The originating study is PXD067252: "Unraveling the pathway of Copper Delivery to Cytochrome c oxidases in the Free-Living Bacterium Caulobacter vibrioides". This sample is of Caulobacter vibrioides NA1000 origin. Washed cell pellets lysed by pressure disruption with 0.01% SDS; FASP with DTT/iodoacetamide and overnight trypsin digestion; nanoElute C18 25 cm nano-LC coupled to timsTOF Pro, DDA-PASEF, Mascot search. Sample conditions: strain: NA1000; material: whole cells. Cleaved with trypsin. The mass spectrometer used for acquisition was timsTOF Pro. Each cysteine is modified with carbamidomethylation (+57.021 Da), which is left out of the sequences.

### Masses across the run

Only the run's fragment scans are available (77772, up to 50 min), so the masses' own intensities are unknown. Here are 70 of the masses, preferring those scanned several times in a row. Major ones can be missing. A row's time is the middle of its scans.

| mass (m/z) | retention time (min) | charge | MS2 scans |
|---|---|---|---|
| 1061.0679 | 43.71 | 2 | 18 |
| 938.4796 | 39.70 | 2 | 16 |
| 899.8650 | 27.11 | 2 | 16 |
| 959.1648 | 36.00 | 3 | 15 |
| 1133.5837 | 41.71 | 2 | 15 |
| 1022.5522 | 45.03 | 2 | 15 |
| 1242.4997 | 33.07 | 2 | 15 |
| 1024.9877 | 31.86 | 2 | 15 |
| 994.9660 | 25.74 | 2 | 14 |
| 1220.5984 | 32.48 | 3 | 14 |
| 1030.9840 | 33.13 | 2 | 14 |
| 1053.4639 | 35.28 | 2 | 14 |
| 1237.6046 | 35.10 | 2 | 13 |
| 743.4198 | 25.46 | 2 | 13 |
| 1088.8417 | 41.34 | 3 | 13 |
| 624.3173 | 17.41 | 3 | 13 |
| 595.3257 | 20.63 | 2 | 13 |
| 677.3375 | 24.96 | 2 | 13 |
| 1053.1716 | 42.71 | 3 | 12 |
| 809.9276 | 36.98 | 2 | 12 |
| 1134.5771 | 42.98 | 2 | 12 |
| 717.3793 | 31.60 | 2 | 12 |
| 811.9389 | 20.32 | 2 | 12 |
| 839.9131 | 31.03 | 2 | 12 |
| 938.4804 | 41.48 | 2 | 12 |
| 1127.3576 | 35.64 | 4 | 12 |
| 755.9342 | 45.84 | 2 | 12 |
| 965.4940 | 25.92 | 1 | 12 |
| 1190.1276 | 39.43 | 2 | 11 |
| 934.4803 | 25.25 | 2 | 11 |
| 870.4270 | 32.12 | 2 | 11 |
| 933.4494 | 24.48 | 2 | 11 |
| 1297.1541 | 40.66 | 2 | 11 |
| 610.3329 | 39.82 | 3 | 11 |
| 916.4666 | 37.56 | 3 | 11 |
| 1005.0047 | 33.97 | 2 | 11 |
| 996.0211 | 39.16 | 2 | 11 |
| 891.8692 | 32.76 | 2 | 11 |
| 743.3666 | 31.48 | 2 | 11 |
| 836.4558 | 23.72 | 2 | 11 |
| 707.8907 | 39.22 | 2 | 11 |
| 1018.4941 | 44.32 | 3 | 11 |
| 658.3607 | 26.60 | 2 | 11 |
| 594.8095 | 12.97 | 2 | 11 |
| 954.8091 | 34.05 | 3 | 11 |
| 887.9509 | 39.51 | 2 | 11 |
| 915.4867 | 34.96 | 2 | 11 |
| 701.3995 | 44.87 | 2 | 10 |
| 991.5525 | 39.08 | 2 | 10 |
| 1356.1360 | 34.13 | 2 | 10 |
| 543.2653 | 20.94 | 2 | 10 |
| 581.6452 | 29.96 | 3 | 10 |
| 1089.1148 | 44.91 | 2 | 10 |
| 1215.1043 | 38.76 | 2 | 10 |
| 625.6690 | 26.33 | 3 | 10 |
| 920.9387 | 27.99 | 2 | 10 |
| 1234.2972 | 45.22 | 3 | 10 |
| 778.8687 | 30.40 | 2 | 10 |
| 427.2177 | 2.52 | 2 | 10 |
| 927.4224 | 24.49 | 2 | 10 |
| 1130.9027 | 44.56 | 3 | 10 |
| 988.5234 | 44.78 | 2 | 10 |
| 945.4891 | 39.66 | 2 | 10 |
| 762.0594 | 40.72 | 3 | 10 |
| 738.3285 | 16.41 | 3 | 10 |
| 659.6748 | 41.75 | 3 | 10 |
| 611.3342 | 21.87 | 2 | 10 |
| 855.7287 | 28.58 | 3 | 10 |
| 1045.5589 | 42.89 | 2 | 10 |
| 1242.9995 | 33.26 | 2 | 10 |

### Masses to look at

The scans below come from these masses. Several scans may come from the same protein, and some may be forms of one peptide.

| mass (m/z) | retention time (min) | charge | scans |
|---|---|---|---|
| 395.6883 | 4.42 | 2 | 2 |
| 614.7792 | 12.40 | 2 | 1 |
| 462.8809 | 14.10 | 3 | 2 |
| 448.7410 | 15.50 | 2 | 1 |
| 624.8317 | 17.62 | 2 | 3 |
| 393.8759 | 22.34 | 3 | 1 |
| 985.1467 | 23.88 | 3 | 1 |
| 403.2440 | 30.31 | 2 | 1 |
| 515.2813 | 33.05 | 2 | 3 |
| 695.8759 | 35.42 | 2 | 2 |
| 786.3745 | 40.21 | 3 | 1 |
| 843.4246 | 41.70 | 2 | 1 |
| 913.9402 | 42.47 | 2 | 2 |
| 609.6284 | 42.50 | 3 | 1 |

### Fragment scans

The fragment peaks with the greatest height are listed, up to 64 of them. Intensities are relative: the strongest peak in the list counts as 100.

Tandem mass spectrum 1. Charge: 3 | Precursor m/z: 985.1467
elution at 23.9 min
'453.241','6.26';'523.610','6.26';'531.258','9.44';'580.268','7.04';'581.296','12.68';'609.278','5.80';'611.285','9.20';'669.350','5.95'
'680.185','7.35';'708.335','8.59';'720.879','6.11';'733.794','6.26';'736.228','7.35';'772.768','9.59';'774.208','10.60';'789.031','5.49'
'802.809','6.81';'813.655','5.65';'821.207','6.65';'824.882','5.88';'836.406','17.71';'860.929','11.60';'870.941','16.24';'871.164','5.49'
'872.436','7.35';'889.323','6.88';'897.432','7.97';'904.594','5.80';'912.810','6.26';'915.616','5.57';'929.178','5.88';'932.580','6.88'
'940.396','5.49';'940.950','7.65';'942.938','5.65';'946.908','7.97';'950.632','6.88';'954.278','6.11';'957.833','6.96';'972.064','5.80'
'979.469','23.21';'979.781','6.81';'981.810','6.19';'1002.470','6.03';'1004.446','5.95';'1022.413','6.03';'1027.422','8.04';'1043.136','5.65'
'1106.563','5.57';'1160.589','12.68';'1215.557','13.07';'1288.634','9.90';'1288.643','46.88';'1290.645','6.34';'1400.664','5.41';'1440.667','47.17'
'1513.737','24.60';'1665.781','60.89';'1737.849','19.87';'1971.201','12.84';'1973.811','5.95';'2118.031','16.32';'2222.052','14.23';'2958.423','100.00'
Peak assignments:
1215.557	y11
1440.667	y13
1665.781	y15
897.432	y16^2
2118.031	y19
611.285	b6
708.335	b7
836.406	b8
531.258	b10^2
1160.589	b11
1288.643	b12
1513.737	b14
824.882	y15-NH3^2
1002.470	y18-NH3^2
860.929	b16-H2O^2
979.469	precursor-NH3^3
Best candidate: GGDRPQPQPQVQPQPQPEQQGGSGWNR
Probability: 90%
Other candidates: none

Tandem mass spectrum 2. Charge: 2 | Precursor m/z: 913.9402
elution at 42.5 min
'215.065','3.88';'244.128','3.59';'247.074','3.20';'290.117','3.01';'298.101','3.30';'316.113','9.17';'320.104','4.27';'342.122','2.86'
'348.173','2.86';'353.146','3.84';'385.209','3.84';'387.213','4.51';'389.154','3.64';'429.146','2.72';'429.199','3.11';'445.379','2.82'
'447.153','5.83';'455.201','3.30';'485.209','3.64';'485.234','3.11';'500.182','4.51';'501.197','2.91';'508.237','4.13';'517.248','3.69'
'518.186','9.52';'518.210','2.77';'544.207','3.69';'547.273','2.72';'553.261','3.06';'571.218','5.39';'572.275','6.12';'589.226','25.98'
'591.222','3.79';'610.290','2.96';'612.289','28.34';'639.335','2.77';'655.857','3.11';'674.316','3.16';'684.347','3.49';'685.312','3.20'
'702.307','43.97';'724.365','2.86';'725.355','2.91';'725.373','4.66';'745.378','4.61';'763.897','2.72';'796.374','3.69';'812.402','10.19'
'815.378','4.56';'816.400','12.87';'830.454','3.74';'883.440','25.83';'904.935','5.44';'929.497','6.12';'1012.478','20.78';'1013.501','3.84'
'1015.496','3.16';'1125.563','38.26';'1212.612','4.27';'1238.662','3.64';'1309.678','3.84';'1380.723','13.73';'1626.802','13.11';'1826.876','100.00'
Peak assignments:
612.289	y6
725.373	y7
812.402	y8
883.440	y9
1012.478	y10
1125.563	y11
1238.662	y12
1309.678	y13
1380.723	y14
1626.802	y16
316.113	b3
447.153	b4
518.186	b5
589.226	b6
702.307	b7
1015.496	b10
298.101	b3-H2O
429.146	b4-H2O
500.182	b5-H2O
571.218	b6-H2O
674.316	a7
904.935	precursor-H2O^2
1826.876	precursor
247.074	internal-DM
Best candidate: EADMAALIEASLGAHGDR
Probability: 99%
Other candidates: none

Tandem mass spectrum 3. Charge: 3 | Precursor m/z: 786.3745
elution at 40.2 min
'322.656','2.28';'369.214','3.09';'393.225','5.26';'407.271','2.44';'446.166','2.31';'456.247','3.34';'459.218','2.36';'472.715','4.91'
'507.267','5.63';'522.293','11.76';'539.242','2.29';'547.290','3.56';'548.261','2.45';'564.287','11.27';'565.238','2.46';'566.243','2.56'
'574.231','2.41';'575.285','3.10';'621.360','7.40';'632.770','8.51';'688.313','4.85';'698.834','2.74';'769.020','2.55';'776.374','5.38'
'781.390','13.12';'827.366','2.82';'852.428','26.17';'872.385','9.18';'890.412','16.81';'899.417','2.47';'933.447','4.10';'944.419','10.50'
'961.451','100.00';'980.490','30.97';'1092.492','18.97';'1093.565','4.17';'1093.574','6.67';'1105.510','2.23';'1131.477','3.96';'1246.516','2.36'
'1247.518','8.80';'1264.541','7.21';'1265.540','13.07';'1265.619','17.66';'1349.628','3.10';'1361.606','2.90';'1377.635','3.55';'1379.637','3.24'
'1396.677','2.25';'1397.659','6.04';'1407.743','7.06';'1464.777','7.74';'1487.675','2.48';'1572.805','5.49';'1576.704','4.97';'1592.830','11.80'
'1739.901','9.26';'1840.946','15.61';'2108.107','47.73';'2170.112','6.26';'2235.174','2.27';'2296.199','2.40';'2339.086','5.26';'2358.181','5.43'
Peak assignments:
407.271	y3
522.293	y4
621.360	y5
781.390	y6
852.428	y7
980.490	y8
1093.574	y9
547.290	y9^2
1265.619	y11
1396.677	y12
698.834	y12^2
393.225	b4
507.267	b5
564.287	b6
776.374	b8
890.412	b9
961.451	b10
1092.492	b11
1264.541	b13
632.770	b13^2
1377.635	b14
1576.704	b16
1379.637	y12-NH3
944.419	b10-NH3
472.715	b10-NH3^2
1246.516	b13-H2O
1247.518	b13-NH3
1487.675	b15-H2O
1349.628	a14
Best candidate: HALANGPDNAMGDIQACVDFLK
Probability: 99%
Other candidates: none

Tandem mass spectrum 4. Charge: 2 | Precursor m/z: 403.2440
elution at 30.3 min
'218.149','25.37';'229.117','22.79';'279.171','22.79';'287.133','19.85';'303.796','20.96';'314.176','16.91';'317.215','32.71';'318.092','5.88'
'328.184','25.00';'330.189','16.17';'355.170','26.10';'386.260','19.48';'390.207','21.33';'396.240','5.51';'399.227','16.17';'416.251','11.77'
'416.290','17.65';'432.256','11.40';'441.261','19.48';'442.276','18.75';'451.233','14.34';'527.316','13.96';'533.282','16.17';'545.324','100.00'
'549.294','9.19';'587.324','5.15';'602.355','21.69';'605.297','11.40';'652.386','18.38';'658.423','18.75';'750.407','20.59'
Peak assignments:
218.149	y2
317.215	y3
416.290	y4
545.324	y5
658.423	y6
390.207	b3
527.316	y5-H2O
399.227	internal-EVVA
Best candidate: FLEVVAK
Probability: 99%
Other candidates: none

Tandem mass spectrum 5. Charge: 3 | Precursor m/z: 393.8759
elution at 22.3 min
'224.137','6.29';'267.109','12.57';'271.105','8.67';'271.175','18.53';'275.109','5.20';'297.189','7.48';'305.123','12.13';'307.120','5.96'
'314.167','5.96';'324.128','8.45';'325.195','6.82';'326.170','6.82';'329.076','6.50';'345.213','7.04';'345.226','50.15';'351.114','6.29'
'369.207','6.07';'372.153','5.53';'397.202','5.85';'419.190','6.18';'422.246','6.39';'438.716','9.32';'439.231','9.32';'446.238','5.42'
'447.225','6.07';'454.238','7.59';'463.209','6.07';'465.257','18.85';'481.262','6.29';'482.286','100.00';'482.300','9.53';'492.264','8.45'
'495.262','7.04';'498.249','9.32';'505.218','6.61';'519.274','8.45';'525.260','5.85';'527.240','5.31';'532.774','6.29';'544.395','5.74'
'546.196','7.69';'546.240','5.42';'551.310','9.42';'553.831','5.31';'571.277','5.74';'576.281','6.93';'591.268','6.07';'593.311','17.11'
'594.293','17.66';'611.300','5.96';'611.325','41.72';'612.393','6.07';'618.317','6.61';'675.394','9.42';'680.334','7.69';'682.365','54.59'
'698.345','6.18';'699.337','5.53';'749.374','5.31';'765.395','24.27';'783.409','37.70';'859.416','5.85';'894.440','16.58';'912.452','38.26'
Peak assignments:
345.226	y3
482.286	y4
611.325	y5
682.365	y6
783.409	y7
912.452	y8
397.202	b4
498.249	b5
698.345	b7
271.175	y2-NH3
465.257	y4-NH3
593.311	y5-H2O
594.293	y5-NH3
765.395	y7-H2O
894.440	y8-H2O
532.774	y10-H2O^2
680.334	b7-H2O
267.109	internal-EH
324.128	internal-EHG
Best candidate: PGLETAEHGLR
Probability: 99%
Other candidates: none

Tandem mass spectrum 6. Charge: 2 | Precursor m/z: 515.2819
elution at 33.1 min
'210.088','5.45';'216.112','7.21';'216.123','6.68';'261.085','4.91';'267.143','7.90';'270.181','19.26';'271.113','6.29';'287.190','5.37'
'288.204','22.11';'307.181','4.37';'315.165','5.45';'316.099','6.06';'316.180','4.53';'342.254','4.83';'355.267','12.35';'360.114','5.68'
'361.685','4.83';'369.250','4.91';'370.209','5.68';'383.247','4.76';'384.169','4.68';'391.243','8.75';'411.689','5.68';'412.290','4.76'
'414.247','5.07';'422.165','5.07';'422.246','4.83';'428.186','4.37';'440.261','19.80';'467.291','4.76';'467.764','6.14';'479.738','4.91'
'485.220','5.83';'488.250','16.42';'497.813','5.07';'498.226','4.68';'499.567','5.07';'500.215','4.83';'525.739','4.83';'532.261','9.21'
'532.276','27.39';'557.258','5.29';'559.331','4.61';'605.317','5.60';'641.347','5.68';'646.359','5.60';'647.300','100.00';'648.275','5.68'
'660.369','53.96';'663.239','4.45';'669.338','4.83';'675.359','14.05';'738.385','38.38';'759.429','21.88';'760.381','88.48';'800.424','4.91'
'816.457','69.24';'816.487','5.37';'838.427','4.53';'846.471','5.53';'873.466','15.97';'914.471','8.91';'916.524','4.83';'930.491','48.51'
Peak assignments: nothing assigned
Best candidate: not identified

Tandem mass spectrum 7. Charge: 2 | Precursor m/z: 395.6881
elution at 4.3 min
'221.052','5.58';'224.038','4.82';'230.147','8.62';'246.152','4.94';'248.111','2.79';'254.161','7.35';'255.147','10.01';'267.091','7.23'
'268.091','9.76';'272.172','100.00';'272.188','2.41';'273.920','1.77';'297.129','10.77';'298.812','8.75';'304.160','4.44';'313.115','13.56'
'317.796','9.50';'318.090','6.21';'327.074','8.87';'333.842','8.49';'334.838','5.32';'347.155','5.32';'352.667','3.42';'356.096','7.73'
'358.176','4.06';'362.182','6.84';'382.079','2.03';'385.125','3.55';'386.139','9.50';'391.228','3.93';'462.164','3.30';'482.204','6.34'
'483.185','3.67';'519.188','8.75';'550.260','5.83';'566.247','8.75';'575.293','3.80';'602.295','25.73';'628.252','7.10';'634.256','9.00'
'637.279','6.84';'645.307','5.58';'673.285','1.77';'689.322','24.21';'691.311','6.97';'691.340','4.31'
Peak assignments:
272.172	y2
602.295	y5
689.322	y6
254.161	y2-H2O
255.147	y2-NH3
Best candidate: TSQSDPR
Probability: 95%
Other candidates: none

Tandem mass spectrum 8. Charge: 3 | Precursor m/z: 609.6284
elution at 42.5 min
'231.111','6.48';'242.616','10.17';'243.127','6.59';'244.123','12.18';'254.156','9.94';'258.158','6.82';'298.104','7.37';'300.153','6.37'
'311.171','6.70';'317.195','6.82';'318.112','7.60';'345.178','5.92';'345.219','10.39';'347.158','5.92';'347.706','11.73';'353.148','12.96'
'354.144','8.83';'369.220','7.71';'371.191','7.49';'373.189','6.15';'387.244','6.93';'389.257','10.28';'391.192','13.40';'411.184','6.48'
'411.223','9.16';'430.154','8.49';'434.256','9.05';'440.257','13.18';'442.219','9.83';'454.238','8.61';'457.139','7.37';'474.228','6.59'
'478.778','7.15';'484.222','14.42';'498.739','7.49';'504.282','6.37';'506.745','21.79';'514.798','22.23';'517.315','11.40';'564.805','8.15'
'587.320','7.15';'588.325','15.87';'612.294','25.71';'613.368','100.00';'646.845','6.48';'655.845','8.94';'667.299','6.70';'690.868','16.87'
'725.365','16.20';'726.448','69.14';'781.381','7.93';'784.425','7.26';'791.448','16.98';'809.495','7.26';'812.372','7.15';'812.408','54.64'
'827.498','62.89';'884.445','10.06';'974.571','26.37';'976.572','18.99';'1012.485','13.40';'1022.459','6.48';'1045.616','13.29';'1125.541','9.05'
The same neutral mass as scan 2, in a different charge state and at about the same time. Recurring here: scan 2's y6, y7, y8 and y10.
Peak assignments:
484.222	y4
242.616	y4^2
612.294	y6
725.365	y7
812.408	y8
442.219	y9^2
1012.485	y10
506.745	y10^2
690.868	y14^2
646.845	y13-NH3^2
298.104	b3-H2O
318.112	internal-ADM
Best candidate: EADMAALIEASLGAHGDR
Probability: 90%
Other candidates: none
Probably co-isolated: TAAFTLPLIDR [z=2] - y5 613.368, y6 726.448, y7 827.498, y8 974.571

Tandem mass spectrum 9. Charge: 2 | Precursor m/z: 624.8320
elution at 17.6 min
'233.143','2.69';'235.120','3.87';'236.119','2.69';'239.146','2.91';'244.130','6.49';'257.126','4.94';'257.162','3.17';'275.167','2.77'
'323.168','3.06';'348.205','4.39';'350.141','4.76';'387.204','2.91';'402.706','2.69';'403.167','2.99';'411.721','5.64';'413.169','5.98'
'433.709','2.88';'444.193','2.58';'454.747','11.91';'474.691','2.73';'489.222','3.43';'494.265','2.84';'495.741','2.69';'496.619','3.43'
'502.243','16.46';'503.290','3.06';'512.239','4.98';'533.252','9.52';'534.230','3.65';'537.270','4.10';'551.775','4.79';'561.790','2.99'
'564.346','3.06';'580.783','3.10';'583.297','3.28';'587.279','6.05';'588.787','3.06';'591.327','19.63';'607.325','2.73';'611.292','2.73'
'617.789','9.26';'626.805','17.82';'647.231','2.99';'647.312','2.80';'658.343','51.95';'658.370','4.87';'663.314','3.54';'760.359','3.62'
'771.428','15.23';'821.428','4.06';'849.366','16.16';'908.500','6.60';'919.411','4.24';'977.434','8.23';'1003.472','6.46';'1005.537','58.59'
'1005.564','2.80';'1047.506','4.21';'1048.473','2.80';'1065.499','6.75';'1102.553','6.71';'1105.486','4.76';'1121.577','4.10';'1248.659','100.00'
Peak assignments:
658.343	y6
771.428	y7
908.500	y8
454.747	y8^2
1005.537	y9
244.130	b2
591.327	b5
1003.472	b9
502.243	b9^2
1102.553	b10
551.775	b10^2
494.265	y9-H2O^2
323.168	b3-H2O
1248.659	precursor
348.205	internal-PHI
413.169	internal-PADE
512.239	internal-PADEV
Best candidate: KDPHIPADEVK
Probability: 99%
Other candidates: none

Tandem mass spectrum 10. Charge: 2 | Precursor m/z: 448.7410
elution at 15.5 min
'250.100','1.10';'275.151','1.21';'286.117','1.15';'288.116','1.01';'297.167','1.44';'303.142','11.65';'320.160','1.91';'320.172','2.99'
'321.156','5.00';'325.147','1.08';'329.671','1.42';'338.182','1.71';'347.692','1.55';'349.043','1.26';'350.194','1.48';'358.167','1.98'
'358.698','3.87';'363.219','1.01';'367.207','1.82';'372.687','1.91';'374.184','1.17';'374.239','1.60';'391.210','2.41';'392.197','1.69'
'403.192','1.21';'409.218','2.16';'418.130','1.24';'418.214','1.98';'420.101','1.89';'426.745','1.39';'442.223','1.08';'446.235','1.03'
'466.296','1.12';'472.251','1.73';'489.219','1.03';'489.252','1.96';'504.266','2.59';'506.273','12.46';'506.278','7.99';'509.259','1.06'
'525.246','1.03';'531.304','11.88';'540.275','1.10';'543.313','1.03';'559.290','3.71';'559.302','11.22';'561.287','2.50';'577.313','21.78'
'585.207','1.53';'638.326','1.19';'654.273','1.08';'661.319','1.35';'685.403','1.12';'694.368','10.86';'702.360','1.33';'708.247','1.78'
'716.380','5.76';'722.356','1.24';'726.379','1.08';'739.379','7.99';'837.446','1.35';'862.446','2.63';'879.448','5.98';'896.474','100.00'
Peak assignments:
338.182	y2
409.218	y3
506.273	y4
577.313	y5
367.207	y6^2
320.172	b2
391.210	b3
559.302	b5
722.356	b6
321.156	y2-NH3
392.197	y3-NH3
489.252	y4-NH3
716.380	y6-NH3
358.698	y6-NH3^2
303.142	b2-NH3
374.184	b3-NH3
363.219	a3
531.304	a5
694.368	a6
896.474	precursor
Best candidate: YRAPAYR
Probability: 99%
Other candidates: none

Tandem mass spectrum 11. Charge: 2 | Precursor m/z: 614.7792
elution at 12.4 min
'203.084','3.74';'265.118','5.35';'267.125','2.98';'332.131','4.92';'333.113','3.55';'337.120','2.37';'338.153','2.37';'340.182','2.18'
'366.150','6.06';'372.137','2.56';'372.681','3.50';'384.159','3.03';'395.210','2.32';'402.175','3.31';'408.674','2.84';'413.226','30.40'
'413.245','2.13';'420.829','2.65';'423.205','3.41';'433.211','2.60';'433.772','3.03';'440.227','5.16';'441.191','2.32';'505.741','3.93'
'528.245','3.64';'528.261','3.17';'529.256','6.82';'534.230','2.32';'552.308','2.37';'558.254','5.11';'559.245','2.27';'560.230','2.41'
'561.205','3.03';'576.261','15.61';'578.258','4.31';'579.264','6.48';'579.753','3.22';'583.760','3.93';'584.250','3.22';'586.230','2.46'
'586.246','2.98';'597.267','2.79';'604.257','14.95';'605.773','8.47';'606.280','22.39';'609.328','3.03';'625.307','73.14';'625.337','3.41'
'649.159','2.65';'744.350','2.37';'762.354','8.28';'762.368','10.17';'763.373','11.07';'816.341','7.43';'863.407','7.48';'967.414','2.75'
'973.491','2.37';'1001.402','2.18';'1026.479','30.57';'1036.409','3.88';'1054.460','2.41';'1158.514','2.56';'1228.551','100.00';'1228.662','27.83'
Peak assignments:
413.226	y3
625.307	y5
762.368	y6
863.407	y7
1026.479	y8
579.264	y9^2
203.084	b2
366.150	b3
604.257	b5
816.341	b7
408.674	b7^2
744.350	y6-H2O
372.681	y6-H2O^2
423.205	y7-H2O^2
586.246	b5-H2O
338.153	a3
576.261	a5
605.773	precursor-H2O^2
1228.551	precursor
265.118	internal-YT
402.175	internal-YTH
Best candidate: AMYTHPDHTR
Probability: 99%
Other candidates: none

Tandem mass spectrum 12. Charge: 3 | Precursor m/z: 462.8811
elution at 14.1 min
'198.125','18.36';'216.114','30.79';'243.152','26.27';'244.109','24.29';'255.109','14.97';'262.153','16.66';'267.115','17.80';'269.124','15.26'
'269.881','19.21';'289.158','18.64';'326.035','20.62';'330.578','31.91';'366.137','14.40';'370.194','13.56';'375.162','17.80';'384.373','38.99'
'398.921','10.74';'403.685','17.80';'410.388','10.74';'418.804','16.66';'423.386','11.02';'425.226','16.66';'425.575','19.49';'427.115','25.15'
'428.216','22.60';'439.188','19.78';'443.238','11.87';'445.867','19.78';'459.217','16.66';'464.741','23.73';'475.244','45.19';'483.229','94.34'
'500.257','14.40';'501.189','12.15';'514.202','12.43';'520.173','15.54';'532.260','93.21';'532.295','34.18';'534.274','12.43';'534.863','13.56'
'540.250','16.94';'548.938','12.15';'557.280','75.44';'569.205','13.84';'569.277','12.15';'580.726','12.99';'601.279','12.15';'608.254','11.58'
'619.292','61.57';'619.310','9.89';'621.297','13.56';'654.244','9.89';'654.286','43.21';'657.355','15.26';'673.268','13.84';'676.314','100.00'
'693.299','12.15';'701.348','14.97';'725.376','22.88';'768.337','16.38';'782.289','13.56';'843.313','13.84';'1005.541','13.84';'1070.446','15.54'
Peak assignments:
289.158	y2
475.244	y3
532.260	y4
619.292	y5
676.314	y6
483.229	b5
540.250	b6
654.286	b7
768.337	b9
601.279	y5-H2O
693.299	b8-H2O
243.152	a3
Best candidate: GGRPDGNGGSGWNR
Probability: 99%
Other candidates: none

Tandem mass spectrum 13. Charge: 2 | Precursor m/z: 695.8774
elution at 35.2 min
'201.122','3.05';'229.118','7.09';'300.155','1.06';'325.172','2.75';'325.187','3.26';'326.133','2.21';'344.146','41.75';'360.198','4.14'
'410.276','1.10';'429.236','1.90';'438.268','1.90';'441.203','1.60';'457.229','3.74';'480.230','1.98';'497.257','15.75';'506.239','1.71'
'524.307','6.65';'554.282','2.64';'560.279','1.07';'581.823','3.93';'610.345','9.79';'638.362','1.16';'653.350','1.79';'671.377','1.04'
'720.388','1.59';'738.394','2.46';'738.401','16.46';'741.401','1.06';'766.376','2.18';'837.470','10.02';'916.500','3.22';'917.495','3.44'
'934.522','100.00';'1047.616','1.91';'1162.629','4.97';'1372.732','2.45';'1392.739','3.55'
Peak assignments:
360.198	y3
497.257	y4
610.345	y5
738.401	y6
837.470	y7
934.522	y8
1047.616	y9
524.307	y9^2
1162.629	y10
581.823	y10^2
638.362	y11^2
229.118	b2
344.146	b3
457.229	b4
554.282	b5
653.350	b6
480.230	y4-NH3
917.495	y8-NH3
326.133	b3-H2O
201.122	a2
429.236	a4
325.187	internal-PVQ
438.268	internal-LPVQ
Best candidate: DLDLPVQIHNAR
Probability: 99%
Other candidates: none

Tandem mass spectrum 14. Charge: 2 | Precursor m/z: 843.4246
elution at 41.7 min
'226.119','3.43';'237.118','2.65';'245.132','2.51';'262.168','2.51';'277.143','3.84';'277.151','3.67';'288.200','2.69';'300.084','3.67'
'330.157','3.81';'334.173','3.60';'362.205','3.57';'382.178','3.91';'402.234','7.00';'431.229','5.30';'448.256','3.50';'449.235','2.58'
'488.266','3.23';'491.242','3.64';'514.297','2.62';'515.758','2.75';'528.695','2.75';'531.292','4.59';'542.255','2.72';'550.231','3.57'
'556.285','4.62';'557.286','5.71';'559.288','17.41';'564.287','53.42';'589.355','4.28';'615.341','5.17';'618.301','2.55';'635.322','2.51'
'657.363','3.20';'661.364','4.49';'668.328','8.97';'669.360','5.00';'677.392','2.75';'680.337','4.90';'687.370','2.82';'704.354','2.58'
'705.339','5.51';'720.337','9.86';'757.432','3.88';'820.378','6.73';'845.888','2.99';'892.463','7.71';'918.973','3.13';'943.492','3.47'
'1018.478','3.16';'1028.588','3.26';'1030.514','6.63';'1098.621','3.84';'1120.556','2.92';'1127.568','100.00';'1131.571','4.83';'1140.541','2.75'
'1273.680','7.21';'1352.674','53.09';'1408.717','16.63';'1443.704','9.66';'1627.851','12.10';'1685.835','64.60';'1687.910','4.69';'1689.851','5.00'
Peak assignments:
288.200	y2
820.378	y6
1030.514	y8
515.758	y8^2
1127.568	y9
564.287	y9^2
1352.674	y11
334.173	b3
431.229	b4
559.288	b5
668.328	y11-NH3^2
542.255	b5-NH3
531.292	a5
226.119	internal-PQ
Best candidate: YGLPQPPIGCEWIR
Probability: 90%
Other candidates: none

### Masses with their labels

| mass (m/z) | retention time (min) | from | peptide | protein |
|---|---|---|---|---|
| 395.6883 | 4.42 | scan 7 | TSQSDPR | rsmG |
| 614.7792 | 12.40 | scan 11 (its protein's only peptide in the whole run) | AMYTHPDHTR | Acetyltransferase (A0A0H3C785) (rests on one peptide) |
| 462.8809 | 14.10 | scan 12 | GGRPDGNGGSGWNR | Nickel/cobalt transporter regulator (A0A0H3C9T6) |
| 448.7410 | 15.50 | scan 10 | YRAPAYR | Nickel/cobalt transporter regulator (A0A0H3C9T6) |
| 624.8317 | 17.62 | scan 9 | KDPHIPADEVK | Carboxymethylenebutenolidase (A0A0H3C611) |
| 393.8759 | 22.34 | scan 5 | PGLETAEHGLR | histidine kinase (A0A0H3CB64) |
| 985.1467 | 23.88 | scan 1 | GGDRPQPQPQVQPQPQPEQQGGSGWNR | Nickel/cobalt transporter regulator (A0A0H3C9T6) |
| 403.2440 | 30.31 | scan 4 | FLEVVAK | rsmG |
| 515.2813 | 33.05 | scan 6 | unknown | - |
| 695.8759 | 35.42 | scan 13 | DLDLPVQIHNAR | rsmG |
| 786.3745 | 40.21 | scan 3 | HALANGPDNAMGDIQACVDFLK | Carboxymethylenebutenolidase (A0A0H3C611) |
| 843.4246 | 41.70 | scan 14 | YGLPQPPIGCEWIR | Nickel/cobalt transporter regulator (A0A0H3C9T6) |
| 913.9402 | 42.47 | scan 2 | EADMAALIEASLGAHGDR | histidine kinase (A0A0H3CB64) |
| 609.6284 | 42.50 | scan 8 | EADMAALIEASLGAHGDR | histidine kinase (A0A0H3CB64) |

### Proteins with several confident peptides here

- Scans 1, 10, 12 and 14: 4 peptides of Nickel/cobalt transporter regulator (CCNA_02205, A0A0H3C9T6). These scans cover residues 78-104, 117-130, 243-249 and 281-294 of its 318 residues.
- Scans 2, 5 and 8: 2 peptides of histidine kinase (CCNA_03003, A0A0H3CB64). These scans cover residues 2-12 and 420-437 of its 556 residues.
- Scans 3 and 9: 2 peptides of Carboxymethylenebutenolidase (CCNA_00511, A0A0H3C611). These scans cover residues 86-107 and 164-174 of its 226 residues.
- Scans 4, 7 and 13: 3 peptides of Ribosomal RNA small subunit methyltransferase G (rsmG, B8GW32). These scans cover residues 116-134 and 197-203 of its 216 residues.